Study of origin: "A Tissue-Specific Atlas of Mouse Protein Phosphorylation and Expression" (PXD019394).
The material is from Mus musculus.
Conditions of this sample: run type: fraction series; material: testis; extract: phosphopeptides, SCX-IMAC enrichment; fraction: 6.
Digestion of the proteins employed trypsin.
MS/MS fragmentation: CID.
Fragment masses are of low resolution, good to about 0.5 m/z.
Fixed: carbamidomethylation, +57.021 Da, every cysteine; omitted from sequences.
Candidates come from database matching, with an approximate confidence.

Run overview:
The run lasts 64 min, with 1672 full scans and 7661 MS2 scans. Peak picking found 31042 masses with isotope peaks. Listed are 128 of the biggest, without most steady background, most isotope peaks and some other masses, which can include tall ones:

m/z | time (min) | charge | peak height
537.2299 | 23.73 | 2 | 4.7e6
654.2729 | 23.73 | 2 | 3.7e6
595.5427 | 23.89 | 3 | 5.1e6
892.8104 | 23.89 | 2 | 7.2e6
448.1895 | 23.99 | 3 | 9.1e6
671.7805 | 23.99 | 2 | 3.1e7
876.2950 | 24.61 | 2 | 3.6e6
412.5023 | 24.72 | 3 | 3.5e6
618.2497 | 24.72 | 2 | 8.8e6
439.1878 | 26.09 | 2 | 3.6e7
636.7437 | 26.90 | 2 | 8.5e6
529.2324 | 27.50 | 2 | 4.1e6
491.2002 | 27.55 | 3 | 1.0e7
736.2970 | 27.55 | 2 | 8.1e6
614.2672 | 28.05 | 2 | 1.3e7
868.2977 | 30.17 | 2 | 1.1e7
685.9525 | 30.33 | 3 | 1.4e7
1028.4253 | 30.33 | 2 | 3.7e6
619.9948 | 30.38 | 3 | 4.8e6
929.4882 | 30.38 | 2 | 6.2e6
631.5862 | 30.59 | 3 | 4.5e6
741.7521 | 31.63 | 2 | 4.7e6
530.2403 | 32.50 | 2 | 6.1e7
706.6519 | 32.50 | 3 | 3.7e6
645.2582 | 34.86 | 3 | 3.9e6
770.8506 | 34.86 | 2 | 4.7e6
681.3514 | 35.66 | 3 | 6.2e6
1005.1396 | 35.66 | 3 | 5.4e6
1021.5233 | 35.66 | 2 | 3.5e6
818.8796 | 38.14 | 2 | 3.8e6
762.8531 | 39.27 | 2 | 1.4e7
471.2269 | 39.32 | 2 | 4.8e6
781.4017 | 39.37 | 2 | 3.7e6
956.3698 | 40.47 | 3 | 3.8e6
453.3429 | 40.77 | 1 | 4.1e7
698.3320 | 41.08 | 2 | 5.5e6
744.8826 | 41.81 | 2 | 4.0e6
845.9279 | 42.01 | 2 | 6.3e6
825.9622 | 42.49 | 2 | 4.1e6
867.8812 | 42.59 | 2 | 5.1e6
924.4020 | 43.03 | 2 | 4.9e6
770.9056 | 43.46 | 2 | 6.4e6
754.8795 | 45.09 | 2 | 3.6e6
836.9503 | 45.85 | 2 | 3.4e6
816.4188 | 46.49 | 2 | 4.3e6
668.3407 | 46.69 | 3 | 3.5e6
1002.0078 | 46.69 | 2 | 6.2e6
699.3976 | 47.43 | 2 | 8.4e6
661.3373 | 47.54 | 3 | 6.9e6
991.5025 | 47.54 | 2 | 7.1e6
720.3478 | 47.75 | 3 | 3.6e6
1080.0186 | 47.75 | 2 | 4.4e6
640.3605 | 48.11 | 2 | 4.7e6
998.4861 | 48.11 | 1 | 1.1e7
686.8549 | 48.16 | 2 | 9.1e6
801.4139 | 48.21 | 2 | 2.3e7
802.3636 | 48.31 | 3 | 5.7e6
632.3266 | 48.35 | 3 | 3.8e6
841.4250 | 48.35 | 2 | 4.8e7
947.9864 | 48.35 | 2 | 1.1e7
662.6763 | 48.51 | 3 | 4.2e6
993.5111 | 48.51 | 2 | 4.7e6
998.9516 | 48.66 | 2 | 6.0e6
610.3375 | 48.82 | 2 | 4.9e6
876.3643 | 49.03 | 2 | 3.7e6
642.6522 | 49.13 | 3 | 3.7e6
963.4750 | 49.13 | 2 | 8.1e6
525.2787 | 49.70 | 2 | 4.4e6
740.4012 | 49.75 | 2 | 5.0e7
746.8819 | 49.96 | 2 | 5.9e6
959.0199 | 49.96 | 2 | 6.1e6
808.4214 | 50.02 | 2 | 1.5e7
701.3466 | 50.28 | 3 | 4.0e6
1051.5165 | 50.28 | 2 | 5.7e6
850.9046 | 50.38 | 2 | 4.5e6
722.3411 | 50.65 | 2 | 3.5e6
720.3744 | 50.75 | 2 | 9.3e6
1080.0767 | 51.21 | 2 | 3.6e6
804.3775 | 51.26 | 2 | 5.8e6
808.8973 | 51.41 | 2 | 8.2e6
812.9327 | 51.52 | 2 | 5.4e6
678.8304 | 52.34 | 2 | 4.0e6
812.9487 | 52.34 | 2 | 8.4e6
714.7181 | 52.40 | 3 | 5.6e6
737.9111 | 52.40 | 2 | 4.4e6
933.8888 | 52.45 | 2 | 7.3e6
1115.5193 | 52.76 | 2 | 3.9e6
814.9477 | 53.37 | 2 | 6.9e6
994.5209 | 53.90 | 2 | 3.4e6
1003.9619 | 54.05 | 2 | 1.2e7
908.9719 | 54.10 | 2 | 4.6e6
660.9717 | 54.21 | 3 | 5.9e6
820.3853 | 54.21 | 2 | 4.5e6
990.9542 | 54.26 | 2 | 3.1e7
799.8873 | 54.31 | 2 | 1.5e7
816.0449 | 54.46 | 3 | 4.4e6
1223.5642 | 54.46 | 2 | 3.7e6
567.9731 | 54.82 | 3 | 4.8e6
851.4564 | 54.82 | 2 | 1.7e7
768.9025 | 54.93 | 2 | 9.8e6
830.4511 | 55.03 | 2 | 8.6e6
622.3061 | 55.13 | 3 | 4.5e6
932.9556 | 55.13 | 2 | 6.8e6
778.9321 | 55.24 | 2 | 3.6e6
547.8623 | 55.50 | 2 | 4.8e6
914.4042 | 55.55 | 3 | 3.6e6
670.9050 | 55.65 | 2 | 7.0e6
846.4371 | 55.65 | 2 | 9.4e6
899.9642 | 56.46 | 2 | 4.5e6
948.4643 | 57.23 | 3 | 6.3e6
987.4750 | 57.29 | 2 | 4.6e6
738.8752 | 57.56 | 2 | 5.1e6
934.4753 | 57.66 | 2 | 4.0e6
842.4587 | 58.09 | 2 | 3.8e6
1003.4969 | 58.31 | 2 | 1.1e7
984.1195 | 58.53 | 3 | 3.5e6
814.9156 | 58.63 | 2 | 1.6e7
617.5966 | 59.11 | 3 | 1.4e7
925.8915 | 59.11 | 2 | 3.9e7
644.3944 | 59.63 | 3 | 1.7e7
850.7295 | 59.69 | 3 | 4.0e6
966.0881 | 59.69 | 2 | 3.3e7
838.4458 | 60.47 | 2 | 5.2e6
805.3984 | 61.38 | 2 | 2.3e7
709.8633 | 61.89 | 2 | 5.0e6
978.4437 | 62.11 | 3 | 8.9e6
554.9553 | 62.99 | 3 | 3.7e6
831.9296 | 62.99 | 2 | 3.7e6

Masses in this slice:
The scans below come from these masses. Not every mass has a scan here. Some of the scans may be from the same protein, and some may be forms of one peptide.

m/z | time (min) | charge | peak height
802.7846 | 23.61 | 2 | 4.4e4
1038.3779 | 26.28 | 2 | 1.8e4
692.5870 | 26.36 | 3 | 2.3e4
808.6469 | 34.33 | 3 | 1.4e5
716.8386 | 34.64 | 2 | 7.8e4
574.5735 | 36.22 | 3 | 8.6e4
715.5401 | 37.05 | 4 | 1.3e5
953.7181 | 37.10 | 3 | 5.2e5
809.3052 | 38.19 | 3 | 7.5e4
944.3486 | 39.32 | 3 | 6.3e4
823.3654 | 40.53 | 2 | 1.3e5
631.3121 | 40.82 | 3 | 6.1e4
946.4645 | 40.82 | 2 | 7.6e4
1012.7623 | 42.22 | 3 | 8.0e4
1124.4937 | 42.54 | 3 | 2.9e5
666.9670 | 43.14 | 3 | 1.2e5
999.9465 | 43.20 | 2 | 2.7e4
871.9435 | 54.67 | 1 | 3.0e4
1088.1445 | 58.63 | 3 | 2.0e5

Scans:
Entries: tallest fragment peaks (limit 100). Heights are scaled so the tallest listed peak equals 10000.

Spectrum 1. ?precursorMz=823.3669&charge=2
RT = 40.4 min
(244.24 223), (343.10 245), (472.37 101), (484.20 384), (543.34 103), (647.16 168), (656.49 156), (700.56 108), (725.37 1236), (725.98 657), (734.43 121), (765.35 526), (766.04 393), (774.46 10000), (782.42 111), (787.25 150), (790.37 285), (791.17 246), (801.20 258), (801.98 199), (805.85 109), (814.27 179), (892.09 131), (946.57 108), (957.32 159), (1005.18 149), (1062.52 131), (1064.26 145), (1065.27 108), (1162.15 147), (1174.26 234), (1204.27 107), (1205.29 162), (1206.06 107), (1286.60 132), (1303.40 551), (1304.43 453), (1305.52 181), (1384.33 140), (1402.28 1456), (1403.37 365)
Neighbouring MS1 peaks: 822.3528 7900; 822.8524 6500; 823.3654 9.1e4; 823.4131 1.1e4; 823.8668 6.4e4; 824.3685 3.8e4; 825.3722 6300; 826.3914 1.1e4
Candidate sequences:
  RLVDS(ph)DGS(ph)LAEVPK, probability 99%
Matched peaks: 244.24 y2; 343.10 y3; 484.20 b4; 725.37 y7-H3PO4 or b7-H3PO4; 766.04 b6; 774.46 prec-H3PO4²⁺; 782.42 y8-H3PO4; 1174.26 b10; 1303.40 b11; 1402.28 b12; 1403.37 b12 13C

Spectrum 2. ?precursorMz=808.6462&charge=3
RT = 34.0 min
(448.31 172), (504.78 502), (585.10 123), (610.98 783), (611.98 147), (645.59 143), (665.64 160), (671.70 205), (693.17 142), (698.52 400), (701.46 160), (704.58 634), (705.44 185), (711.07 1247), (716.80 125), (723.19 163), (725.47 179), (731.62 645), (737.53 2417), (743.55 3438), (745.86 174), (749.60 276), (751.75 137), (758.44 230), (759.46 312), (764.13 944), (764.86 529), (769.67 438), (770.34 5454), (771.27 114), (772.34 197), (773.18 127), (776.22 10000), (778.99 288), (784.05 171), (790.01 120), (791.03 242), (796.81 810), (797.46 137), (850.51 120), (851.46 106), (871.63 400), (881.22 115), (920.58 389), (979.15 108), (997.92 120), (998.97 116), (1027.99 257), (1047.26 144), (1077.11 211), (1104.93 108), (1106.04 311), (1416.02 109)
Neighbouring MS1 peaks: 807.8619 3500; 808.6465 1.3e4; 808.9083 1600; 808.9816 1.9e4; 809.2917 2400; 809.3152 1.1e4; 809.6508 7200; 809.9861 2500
Candidate sequences:
  TNS(ph)SDS(ph)ERS(ph)PDLGHSTQIPR, probability 55%
  TNSS(ph)DS(ph)ERS(ph)PDLGHSTQIPR, probability 25%
  T(ph)NSSDS(ph)ERS(ph)PDLGHSTQIPR, probability 10%
The peaks do not settle the modification site.
Matched peaks under the best match: 504.78 y9²⁺; 610.98 y11²⁺; 704.58 y18-H3PO4³⁺; 764.13 y13-NH3²⁺; 776.22 prec-H3PO4³⁺; 871.63 y15-H3PO4²⁺; 920.58 y15²⁺; 1027.99 b18-H3PO4²⁺

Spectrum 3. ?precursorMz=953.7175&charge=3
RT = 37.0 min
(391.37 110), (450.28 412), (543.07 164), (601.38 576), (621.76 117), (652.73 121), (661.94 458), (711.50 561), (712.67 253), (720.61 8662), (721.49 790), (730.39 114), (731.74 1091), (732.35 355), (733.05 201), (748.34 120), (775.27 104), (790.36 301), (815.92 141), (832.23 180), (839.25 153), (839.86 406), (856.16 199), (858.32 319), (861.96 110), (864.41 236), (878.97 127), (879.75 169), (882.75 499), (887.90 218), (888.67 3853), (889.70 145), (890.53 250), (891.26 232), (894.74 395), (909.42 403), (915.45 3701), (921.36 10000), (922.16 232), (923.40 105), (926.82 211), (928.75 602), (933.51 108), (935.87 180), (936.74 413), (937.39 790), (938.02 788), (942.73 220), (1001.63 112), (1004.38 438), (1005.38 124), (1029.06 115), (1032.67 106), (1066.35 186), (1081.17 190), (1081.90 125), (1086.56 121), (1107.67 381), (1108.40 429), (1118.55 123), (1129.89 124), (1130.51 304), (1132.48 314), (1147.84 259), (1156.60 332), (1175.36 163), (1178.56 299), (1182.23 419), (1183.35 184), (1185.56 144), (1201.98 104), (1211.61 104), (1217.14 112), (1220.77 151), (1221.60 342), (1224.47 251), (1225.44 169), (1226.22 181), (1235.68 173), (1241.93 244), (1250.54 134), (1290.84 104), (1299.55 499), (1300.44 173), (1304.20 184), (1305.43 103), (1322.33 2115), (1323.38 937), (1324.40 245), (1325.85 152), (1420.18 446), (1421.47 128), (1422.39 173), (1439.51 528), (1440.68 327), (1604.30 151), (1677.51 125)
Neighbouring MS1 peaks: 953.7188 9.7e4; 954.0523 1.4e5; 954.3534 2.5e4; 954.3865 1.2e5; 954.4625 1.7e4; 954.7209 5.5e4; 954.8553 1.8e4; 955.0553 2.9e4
Candidate sequences:
  SRS(ph)HPCT(ph)PVGT(ph)PPLQNCEPIESR, probability 55%
  S(ph)RSHPCT(ph)PVGT(ph)PPLQNCEPIESR, probability 35%
The peaks do not settle the modification site.
Matched peaks under the best match: 661.94 b11-H3PO4²⁺; 720.61 y12²⁺; 790.36 y14-H3PO4²⁺; 864.41 b14²⁺; 888.67 y15²⁺; 921.36 prec-H3PO4³⁺; 937.39 y16²⁺; 1004.38 y8; 1005.38 y8 13C; 1132.48 y9; 1156.60 y19²⁺; 1178.56 b19²⁺; 1182.23 b9; 1183.35 b9 13C; 1322.33 b11-H3PO4; 1323.38 b11-H3PO4 13C; 1420.18 b11; 1439.51 y12; 1440.68 y12 13C

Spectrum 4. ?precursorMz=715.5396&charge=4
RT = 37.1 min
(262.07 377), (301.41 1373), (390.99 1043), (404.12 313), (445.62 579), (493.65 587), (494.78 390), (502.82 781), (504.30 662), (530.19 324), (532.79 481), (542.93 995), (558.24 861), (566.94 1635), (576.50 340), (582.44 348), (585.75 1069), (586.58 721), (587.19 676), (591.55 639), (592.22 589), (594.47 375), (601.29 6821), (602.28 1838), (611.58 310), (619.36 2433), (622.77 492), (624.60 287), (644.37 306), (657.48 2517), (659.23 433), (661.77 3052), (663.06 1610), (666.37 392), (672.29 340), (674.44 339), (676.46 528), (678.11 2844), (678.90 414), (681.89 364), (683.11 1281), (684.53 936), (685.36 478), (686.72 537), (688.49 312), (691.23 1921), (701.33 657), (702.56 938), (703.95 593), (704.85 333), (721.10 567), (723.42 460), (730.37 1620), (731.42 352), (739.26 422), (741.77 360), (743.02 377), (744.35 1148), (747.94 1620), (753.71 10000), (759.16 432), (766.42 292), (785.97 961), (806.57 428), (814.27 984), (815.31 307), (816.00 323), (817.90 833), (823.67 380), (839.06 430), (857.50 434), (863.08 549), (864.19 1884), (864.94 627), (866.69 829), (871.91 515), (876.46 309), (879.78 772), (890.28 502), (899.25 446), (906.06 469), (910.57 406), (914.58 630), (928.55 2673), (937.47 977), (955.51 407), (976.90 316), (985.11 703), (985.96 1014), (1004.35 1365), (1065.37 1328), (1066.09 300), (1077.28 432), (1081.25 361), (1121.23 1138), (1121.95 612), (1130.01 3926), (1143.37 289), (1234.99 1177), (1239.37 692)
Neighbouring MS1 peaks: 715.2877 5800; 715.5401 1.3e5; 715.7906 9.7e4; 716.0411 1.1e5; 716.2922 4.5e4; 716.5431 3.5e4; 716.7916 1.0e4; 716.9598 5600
Candidate sequences:
  SRS(ph)HPCT(ph)PVGT(ph)PPLQNCEPIESR, probability 40%
  S(ph)RSHPCT(ph)PVGT(ph)PPLQNCEPIESR, probability 30%
  S(ph)RS(ph)HPCTPVGT(ph)PPLQNCEPIESR, probability 25%
The peaks do not settle the modification site.
Matched peaks under the best match: 262.07 y2; 301.41 y5²⁺; 390.99 y3; 504.30 y4; 542.93 b9-H3PO4²⁺; 566.94 y9²⁺; 601.29 y5; 602.28 y5 13C; 619.36 b15³⁺; 657.48 b16³⁺; 661.77 b11-H3PO4²⁺; 678.11 b17-H3PO4³⁺; 691.23 prec-H3PO4⁴⁺; 730.37 y6; 731.42 y6 13C; 753.71 b18³⁺; 785.97 b19³⁺; 864.19 b14²⁺; 866.69 b21³⁺ or y21-H2O³⁺; 890.28 y7; 928.55 b15²⁺ or y16-H2O²⁺; 937.47 y16²⁺; 1004.35 y8; 1065.37 b17²⁺ or b8-H2O; 1130.01 b18²⁺; 1234.99 b20²⁺; 1239.37 b10

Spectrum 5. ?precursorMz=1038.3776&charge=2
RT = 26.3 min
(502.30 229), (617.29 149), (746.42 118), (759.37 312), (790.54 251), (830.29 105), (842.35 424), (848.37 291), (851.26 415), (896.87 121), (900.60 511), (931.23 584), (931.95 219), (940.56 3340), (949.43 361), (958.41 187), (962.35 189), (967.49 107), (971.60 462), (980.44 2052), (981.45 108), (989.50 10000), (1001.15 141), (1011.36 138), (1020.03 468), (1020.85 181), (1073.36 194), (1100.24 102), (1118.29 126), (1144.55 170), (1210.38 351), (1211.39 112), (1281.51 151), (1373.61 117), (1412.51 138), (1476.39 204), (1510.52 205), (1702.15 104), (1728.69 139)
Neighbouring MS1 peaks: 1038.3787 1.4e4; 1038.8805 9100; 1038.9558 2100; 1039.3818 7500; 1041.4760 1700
Candidate sequences:
  IYSSDS(ph)DEGS(ph)EEDKAQR, probability 50%
  IYS(ph)SDSDEGS(ph)EEDKAQR, probability 20%
  IYSS(ph)DSDEGS(ph)EEDKAQR, probability 15%
  IYS(ph)SDS(ph)DEGSEEDKAQR, probability 5%
The peaks do not settle the modification site.
Matched peaks under the best match: 502.30 y4; 746.42 y6; 848.37 b7; 851.26 y15-H3PO4²⁺; 900.60 y15²⁺; 949.43 a8; 989.50 prec-H3PO4²⁺; 1210.38 y10-H2O; 1412.51 y12-H3PO4; 1476.39 b13-H3PO4; 1510.52 y12

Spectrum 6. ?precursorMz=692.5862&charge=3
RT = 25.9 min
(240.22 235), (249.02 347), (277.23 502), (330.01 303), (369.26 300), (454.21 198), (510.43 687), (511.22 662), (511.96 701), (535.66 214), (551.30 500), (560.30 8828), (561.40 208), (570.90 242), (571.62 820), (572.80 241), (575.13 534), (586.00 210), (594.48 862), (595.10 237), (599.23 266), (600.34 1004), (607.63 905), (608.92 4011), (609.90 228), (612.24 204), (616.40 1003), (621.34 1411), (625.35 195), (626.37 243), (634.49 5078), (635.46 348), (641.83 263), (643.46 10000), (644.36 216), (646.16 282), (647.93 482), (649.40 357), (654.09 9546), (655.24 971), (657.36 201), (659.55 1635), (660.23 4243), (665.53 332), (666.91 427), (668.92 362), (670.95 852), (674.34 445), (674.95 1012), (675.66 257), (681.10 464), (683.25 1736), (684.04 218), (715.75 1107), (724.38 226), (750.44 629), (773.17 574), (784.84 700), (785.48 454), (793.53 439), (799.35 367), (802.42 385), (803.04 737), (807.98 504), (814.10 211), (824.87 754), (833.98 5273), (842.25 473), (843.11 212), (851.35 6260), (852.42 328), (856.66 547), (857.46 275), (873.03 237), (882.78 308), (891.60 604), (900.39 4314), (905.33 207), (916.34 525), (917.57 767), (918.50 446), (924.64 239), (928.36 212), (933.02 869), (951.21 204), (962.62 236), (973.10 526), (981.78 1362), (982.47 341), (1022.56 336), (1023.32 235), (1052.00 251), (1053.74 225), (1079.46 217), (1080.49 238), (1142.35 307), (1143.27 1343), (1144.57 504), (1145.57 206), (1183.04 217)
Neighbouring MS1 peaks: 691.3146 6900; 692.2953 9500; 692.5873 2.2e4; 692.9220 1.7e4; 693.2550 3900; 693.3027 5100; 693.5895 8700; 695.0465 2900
Candidate sequences:
  IYSS(ph)DS(ph)DEGSEEDKAQR, probability 70%
  IYS(ph)SDS(ph)DEGSEEDKAQR, probability 15%
  IYSS(ph)DSDEGS(ph)EEDKAQR, probability 10%
The peaks do not settle the modification site.
Matched peaks under the best match: 277.23 b2; 571.62 y14³⁺; 600.34 y5-NH3; 646.16 b5; 660.23 prec-H3PO4³⁺; 715.75 y12²⁺; 851.35 y15-H3PO4²⁺ or b14²⁺; 900.39 y15²⁺; 928.36 b7; 933.02 y16-H3PO4²⁺; 981.78 y16²⁺

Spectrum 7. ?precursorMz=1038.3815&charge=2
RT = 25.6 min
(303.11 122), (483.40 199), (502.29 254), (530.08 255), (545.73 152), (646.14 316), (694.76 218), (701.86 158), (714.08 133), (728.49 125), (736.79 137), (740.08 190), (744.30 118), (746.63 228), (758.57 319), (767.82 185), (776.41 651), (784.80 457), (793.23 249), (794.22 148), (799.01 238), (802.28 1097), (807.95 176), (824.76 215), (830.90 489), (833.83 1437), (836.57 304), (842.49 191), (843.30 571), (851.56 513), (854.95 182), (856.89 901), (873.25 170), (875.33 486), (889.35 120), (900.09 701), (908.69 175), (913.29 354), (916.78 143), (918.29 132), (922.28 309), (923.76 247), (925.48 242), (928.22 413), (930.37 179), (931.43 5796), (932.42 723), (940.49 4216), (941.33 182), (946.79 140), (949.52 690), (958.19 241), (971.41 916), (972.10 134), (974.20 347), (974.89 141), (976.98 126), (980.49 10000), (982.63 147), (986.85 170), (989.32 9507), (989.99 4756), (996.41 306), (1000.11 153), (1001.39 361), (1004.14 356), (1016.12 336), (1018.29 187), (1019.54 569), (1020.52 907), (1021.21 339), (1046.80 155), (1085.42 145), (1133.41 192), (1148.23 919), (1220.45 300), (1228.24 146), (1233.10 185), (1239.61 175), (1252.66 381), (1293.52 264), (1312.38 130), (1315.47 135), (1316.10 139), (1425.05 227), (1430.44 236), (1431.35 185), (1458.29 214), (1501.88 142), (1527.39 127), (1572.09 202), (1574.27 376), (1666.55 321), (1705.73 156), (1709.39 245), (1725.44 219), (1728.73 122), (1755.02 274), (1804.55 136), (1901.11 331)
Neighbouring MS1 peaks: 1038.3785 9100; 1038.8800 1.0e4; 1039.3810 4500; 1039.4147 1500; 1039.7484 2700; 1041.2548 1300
Candidate sequences:
  IYSS(ph)DS(ph)DEGSEEDKAQR, probability 75%
  IYS(ph)SDS(ph)DEGSEEDKAQR, probability 20%
The peaks do not settle the modification site.
Matched peaks under the best match: 502.29 y4; 646.14 b5; 856.89 y14²⁺; 875.33 y7; 928.22 b7; 989.32 prec-H3PO4²⁺; 1001.39 y9-H2O; 1016.12 b9-H3PO4; 1019.54 y9; 1148.23 y10; 1430.44 y12; 1431.35 y12 13C; 1574.27 b13

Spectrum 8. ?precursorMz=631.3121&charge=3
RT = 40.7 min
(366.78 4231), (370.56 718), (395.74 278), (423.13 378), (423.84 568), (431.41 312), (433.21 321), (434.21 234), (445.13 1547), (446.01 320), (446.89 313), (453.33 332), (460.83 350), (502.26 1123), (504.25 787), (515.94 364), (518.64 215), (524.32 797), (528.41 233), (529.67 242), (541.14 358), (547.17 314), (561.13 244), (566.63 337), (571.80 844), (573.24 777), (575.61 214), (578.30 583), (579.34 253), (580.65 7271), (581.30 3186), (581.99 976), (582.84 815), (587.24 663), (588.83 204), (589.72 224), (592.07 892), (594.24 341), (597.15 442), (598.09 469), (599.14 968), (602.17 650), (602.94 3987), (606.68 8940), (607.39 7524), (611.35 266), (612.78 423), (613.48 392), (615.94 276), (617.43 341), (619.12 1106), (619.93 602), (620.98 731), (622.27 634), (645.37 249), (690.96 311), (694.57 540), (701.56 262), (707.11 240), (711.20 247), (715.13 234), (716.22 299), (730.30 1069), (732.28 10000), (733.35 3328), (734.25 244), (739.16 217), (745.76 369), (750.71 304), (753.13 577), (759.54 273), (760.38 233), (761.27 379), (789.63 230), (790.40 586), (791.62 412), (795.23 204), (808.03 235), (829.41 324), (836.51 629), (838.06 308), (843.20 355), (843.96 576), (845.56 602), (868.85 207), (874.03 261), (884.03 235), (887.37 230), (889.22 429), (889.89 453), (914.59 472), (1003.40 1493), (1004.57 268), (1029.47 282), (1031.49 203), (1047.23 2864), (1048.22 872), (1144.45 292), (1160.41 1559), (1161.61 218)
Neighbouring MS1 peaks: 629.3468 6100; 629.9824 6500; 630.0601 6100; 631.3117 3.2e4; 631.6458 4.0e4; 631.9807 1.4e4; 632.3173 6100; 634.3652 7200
Candidate sequences:
  LYNENVGEQLPMASQAK, probability 99%
Matched peaks: 366.78 y7²⁺; 433.21 y4; 502.26 b4-H2O; 504.25 y5; 580.65 b10²⁺ or y11²⁺; 730.30 b13²⁺; 732.28 y7; 790.40 b7; 1047.23 b9; 1048.22 b9 13C; 1160.41 b10

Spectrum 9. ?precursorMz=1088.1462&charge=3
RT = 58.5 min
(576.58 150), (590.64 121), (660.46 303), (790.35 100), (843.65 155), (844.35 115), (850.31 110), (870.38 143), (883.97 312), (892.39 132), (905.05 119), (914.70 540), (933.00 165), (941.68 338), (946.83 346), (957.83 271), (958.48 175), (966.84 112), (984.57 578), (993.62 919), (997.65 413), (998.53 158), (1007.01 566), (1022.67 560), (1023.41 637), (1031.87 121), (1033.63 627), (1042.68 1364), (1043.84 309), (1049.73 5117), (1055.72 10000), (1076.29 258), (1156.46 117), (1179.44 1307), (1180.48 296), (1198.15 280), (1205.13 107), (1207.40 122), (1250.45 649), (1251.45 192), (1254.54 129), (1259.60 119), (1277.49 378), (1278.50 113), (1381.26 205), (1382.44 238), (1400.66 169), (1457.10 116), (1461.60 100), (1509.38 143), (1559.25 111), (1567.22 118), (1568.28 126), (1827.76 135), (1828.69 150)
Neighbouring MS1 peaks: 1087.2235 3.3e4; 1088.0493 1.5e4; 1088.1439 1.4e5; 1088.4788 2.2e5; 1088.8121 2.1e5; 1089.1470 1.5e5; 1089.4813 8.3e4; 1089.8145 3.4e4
Candidate sequences:
  TIQRRDS(ph)FIGT(ph)PYWMAPEVVMCETSK, probability 60%
  T(ph)IQRRDSFIGT(ph)PYWMAPEVVMCETSK, probability 25%
The peaks do not settle the modification site.
Matched peaks under the best match: 914.70 y15²⁺; 957.83 b15-H3PO4²⁺; 984.57 y17-H3PO4²⁺; 993.62 b16-H3PO4²⁺; 1042.68 b16²⁺; 1055.72 prec-H3PO4³⁺; 1179.44 y10; 1198.15 y20-H3PO4²⁺; 1250.45 y11; 1251.45 y11 13C; 1382.44 y22²⁺; 1827.76 y15; 1828.69 y15 13C

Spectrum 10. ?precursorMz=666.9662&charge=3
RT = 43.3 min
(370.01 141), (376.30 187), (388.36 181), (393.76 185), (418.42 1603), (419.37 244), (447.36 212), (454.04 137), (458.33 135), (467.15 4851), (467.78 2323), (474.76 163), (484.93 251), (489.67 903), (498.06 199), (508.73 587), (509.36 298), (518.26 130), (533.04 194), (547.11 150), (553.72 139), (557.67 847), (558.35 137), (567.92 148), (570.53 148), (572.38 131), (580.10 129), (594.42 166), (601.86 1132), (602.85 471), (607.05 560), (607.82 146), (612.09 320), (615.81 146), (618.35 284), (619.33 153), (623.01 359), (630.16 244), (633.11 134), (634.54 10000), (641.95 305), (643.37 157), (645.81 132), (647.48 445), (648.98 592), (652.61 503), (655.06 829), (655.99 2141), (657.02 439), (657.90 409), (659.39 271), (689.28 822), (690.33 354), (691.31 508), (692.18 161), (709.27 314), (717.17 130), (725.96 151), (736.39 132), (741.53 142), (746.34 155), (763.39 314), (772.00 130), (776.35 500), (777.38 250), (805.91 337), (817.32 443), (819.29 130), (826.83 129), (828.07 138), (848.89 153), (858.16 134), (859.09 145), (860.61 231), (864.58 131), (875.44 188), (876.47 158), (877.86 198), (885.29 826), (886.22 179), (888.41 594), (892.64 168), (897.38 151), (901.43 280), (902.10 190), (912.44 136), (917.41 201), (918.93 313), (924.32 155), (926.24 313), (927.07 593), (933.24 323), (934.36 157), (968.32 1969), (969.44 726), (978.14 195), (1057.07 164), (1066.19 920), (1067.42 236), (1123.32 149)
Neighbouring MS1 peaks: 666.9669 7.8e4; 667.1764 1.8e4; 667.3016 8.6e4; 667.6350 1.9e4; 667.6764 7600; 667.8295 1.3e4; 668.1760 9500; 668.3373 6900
Candidate sequences:
  VHAYFAPVT(ph)PPPS(ph)VGGSR, probability 85%
  VHAYFAPVT(ph)PPPSVGGS(ph)R, probability 15%
The peaks do not settle the modification site.
Matched peaks under the best match: 418.42 y9-H3PO4²⁺ or y8²⁺; 467.15 y9²⁺; 484.93 b9-H3PO4²⁺; 508.73 y10-H3PO4²⁺; 557.67 y10²⁺; 618.35 b5; 619.33 b5 13C; 630.16 b12-H3PO4²⁺; 634.54 prec-H3PO4³⁺; 655.99 y12²⁺; 689.28 b6; 690.33 b6 13C; 691.31 y13²⁺; 885.29 b8; 886.22 b8 13C; 901.43 y17-H3PO4²⁺; 933.24 y9; 934.36 y9 13C; 968.32 b9-H3PO4; 969.44 b9-H3PO4 13C; 1066.19 b9

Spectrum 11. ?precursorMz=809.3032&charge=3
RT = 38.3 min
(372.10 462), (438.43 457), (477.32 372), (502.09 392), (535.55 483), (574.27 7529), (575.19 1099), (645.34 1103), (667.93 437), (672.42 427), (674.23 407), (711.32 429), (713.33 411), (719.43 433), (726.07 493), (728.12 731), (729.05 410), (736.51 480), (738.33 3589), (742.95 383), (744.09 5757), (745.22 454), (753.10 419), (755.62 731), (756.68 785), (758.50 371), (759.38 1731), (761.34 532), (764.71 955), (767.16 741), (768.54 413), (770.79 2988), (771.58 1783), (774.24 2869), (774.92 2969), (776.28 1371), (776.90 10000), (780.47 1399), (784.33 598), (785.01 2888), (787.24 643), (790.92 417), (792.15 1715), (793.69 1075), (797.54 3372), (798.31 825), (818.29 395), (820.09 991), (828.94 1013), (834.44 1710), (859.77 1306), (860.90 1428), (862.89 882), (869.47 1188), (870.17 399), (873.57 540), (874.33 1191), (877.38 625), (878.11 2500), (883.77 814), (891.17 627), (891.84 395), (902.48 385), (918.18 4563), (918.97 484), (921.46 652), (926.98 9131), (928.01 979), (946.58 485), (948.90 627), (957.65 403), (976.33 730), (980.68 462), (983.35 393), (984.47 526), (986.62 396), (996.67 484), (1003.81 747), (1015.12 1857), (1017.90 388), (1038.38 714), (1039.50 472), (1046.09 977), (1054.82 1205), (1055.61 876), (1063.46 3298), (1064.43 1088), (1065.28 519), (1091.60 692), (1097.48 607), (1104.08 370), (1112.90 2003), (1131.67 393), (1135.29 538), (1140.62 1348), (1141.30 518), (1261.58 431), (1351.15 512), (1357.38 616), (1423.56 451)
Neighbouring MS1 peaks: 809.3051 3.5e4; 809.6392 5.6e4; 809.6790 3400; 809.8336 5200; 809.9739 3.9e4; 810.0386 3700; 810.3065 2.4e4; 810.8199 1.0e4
Candidate sequences:
  NSVCLERDS(ph)S(ph)DEDNAPGSWK, probability 80%
  NS(ph)VCLERDSS(ph)DEDNAPGSWK, probability 10%
  NS(ph)VCLERDS(ph)SDEDNAPGSWK, probability 10%
The peaks do not settle the modification site.
Matched peaks under the best match: 477.32 y4; 574.27 y5 or b5; 645.34 y6; 759.38 y7; 776.90 prec-H3PO4³⁺; 784.33 y13²⁺; 834.44 b13²⁺; 874.33 y8; 878.11 b15-H3PO4²⁺ or y15-H3PO4²⁺; 926.98 y15²⁺ or b15²⁺; 983.35 y16²⁺; 1003.81 b17²⁺; 1063.46 y17²⁺; 1091.60 b19-H3PO4²⁺; 1112.90 y18²⁺; 1140.62 b19²⁺; 1141.30 b9; 1423.56 b11

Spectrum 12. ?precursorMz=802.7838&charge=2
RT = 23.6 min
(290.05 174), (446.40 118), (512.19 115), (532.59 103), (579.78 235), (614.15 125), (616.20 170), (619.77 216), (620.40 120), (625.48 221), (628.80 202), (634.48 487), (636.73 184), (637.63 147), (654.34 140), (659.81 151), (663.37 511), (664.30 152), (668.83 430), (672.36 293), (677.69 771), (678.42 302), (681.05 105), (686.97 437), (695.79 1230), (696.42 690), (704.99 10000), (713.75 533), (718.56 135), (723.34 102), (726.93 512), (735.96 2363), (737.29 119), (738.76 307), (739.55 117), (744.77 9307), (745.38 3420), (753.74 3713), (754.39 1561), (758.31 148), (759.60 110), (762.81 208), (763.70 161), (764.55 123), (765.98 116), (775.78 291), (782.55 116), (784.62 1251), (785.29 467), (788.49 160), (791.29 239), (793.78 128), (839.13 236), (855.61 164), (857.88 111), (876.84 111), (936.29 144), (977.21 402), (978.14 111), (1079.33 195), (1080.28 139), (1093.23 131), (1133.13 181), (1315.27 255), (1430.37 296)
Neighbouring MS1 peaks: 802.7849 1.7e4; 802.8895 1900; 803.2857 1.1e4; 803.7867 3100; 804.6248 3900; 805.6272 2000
Candidate sequences:
  SYSSSS(ph)SS(ph)PERDR, probability 35%
  SYSSSSS(ph)S(ph)PERDR, probability 30%
  SYSS(ph)SSSS(ph)PERDR, probability 10%
  SYSSS(ph)SSS(ph)PERDR, probability 5%
The peaks do not settle the modification site.
Matched peaks under the best match: 628.80 y11-H3PO4²⁺; 634.48 y10²⁺; 668.83 y11-H2O²⁺; 672.36 y5; 677.69 y11²⁺; 753.74 prec-H3PO4²⁺; 839.13 y6; 1315.27 b11; 1430.37 b12

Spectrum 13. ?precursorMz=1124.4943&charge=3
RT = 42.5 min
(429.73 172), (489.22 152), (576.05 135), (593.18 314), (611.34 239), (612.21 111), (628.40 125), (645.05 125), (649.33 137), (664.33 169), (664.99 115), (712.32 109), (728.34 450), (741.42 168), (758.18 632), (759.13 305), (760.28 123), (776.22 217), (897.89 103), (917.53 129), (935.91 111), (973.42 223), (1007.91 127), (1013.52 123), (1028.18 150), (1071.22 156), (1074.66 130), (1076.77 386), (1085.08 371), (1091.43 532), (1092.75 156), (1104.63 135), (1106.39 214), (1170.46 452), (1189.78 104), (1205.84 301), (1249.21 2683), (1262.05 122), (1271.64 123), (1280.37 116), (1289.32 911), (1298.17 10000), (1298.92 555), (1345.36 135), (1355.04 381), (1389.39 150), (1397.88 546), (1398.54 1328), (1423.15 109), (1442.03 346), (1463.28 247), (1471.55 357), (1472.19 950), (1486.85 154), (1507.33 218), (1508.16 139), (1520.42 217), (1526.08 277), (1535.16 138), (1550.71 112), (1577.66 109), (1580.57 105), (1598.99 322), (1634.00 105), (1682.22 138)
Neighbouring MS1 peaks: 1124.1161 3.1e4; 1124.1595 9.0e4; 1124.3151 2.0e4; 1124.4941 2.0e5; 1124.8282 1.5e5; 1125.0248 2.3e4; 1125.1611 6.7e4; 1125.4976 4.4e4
Candidate sequences:
  AAQSAFSIPSAGGGGGPYGS(ph)QDSVHSSPEDSVGAR picked at isotope +1, probability 35%
  AAQSAFSIPSAGGGGGPYGSQDSVHSS(ph)PEDSVGAR picked at isotope +1, probability 25%
  AAQSAFSIPSAGGGGGPYGSQDSVHS(ph)SPEDSVGAR picked at isotope +1, probability 20%
  AAQSAFSIPSAGGGGGPY(ph)GSQDSVHSSPEDSVGAR picked at isotope +1, probability 10%
The peaks do not settle the modification site.
Matched peaks under the best match: 776.22 b8; 973.42 b22-H3PO4²⁺; 1085.08 y21²⁺; 1106.39 b24-H2O²⁺; 1170.46 y24²⁺; 1205.84 y25²⁺; 1249.21 y27-H3PO4²⁺; 1289.32 y27-H2O²⁺; 1298.17 y27²⁺; 1355.04 y28²⁺; 1398.54 y29²⁺; 1471.55 y30²⁺; 1507.33 y31²⁺; 1598.99 b34²⁺

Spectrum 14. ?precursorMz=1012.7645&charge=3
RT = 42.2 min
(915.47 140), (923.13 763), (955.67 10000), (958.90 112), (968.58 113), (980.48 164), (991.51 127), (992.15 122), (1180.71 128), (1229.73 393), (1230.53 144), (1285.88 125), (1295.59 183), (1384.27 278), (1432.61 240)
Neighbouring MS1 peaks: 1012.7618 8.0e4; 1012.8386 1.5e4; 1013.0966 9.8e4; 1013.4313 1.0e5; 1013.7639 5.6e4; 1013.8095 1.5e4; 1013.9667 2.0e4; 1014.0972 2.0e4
Candidate sequences:
  TAPPVLPTGY(ph)DSEEEEESRPMSYDEK, probability 30%
  TAPPVLPT(ph)GYDSEEEEESRPMSYDEK, probability 25%
  TAPPVLPTGYDSEEEEESRPMS(ph)YDEK, probability 10%
  TAPPVLPTGYDSEEEEES(ph)RPMSYDEK, probability 10%
The peaks do not settle the modification site.
Matched peaks under the best match: 955.67 y24³⁺; 1229.73 y20²⁺; 1384.27 y23²⁺; 1432.61 y24²⁺

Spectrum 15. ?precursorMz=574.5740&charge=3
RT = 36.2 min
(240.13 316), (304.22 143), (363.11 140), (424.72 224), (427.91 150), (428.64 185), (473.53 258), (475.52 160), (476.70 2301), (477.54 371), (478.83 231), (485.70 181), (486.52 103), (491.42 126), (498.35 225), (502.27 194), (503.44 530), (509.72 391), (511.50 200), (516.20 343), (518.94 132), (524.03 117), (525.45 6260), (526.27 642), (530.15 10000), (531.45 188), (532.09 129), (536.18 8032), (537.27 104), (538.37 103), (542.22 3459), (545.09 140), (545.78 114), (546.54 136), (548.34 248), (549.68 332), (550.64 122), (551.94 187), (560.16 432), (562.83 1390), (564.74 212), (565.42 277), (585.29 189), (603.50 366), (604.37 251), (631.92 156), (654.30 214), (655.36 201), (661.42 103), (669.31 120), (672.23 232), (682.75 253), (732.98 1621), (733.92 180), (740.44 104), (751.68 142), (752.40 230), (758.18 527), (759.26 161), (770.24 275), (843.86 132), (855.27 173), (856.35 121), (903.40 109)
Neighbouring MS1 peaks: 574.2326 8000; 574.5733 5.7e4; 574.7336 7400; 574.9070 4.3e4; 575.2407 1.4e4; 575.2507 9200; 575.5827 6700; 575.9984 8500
Candidate sequences:
  EKEESS(ph)PPPISFS(ph)K, probability 75%
  EKEESS(ph)PPPIS(ph)FSK, probability 20%
The peaks do not settle the modification site.
Matched peaks under the best match: 240.13 b2-H2O; 476.70 y8²⁺; 516.20 b4; 530.15 y4-H2O; 542.22 prec-H3PO4³⁺; 548.34 y4; 560.16 y9²⁺; 672.23 b6-H3PO4; 732.98 y12²⁺; 770.24 b6

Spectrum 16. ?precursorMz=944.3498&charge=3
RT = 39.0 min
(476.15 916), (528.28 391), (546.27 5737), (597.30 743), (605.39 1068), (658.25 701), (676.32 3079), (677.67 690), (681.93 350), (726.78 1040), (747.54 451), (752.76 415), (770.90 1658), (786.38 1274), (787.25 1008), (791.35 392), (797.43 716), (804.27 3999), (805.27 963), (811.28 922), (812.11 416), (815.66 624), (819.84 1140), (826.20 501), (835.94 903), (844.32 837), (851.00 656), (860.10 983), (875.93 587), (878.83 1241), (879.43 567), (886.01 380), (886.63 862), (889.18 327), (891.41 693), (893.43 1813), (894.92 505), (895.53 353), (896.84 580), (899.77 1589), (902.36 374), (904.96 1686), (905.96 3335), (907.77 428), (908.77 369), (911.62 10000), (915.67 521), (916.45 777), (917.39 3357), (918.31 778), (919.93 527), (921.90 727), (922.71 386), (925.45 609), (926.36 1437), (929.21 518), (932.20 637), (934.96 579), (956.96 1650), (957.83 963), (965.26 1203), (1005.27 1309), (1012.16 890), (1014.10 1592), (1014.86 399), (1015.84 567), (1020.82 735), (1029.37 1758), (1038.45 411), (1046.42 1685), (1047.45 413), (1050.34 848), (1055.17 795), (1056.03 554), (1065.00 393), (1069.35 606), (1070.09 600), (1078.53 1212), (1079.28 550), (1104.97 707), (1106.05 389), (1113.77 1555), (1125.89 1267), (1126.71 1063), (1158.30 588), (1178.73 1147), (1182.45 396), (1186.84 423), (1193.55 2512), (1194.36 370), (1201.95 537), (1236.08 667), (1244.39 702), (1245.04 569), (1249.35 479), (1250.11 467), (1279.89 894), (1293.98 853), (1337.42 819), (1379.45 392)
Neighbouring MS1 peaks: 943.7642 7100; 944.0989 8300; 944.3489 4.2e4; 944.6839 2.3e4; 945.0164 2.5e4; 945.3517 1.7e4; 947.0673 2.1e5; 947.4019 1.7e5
Candidate sequences:
  TGAS(ph)QGRDSDS(ph)DDGEFEIQAEDDAR, probability 35%
  TGAS(ph)QGRDS(ph)DSDDGEFEIQAEDDAR, probability 25%
  T(ph)GASQGRDSDS(ph)DDGEFEIQAEDDAR, probability 20%
  T(ph)GASQGRDS(ph)DSDDGEFEIQAEDDAR, probability 15%
The peaks do not settle the modification site.
Matched peaks under the best match: 476.15 y4; 658.25 y6-H2O; 676.32 y6; 677.67 b13-H3PO4²⁺; 726.78 b13²⁺; 770.90 b15-H3PO4²⁺; 786.38 y7-H2O; 804.27 y7; 819.84 b15²⁺; 844.32 b16-H3PO4²⁺; 893.43 b16²⁺; 911.62 prec-H3PO4³⁺; 917.39 y8; 918.31 y8 13C; 965.26 b18-H3PO4²⁺; 1005.27 b18-H2O²⁺; 1029.37 y9-NH3 or b19-H3PO4²⁺; 1046.42 y9; 1065.00 b20-H3PO4²⁺; 1078.53 b19²⁺; 1113.77 b20²⁺; 1125.89 y19²⁺; 1178.73 b21²⁺; 1186.84 b22-H3PO4²⁺; 1193.55 y10; 1244.39 b23-H3PO4²⁺; 1279.89 b24-H3PO4²⁺; 1337.42 b12 or y23²⁺

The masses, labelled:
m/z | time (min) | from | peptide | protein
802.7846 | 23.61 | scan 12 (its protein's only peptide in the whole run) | SYSSSS(ph)SS(ph)PERDR (only a guess) | Zranb2, if the peptide is right (rests on one peptide)
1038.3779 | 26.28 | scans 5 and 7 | IYSS(ph)DS(ph)DEGSEEDKAQR (site uncertain) | Leo1
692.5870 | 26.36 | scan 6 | IYSS(ph)DS(ph)DEGSEEDKAQR (site uncertain) | Leo1
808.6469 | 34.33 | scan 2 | TNS(ph)SDS(ph)ERS(ph)PDLGHSTQIPR (site uncertain) | Pacs1
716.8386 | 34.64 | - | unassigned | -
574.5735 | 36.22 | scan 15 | EKEESS(ph)PPPISFS(ph)K (site uncertain) | Efcab6
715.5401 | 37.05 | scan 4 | SRS(ph)HPCT(ph)PVGT(ph)PPLQNCEPIESR (site uncertain) | Efcab6
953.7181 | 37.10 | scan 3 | SRS(ph)HPCT(ph)PVGT(ph)PPLQNCEPIESR (site uncertain) | Efcab6
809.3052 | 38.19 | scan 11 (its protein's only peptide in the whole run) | NSVCLERDS(ph)S(ph)DEDNAPGSWK (site uncertain) | Gen1 (rests on one peptide)
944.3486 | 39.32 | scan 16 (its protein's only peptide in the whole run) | TGAS(ph)QGRDSDS(ph)DDGEFEIQAEDDAR (site uncertain) | Ddx54 (rests on one peptide)
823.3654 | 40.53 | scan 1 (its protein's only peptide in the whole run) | RLVDS(ph)DGS(ph)LAEVPK | Steap3 (rests on one peptide)
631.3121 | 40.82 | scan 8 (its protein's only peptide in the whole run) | LYNENVGEQLPMASQAK | Pwwp3b (rests on one peptide)
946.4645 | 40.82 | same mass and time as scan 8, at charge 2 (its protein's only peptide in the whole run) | LYNENVGEQLPMASQAK | Pwwp3b (rests on one peptide)
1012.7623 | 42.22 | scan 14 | TAPPVLPTGY(ph)DSEEEEESRPMSYDEK (only a guess) | Brd2, if the peptide is right
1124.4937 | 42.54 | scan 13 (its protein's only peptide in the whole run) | AAQSAFSIPSAGGGGGPYGS(ph)QDSVHSSPEDSVGAR picked at isotope +1 (site uncertain) | Znrf2 (rests on one peptide)
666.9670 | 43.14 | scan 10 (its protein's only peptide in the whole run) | VHAYFAPVT(ph)PPPS(ph)VGGSR (site uncertain) | Fbxl20 (rests on one peptide)
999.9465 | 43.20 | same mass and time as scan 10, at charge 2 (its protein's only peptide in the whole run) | VHAYFAPVT(ph)PPPS(ph)VGGSR (site uncertain) | Fbxl20 (rests on one peptide)
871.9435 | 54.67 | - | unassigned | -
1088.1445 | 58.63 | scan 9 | TIQRRDS(ph)FIGT(ph)PYWMAPEVVMCETSK (site uncertain) | Slk

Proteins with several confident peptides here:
- Scans 3, 4 and 15: 2 peptides of EF-hand calcium-binding domain-containing protein 6 (Efcab6, Q6P1E8). These scans cover residues 1057-1070 and 1309-1331 of its 1516 residues.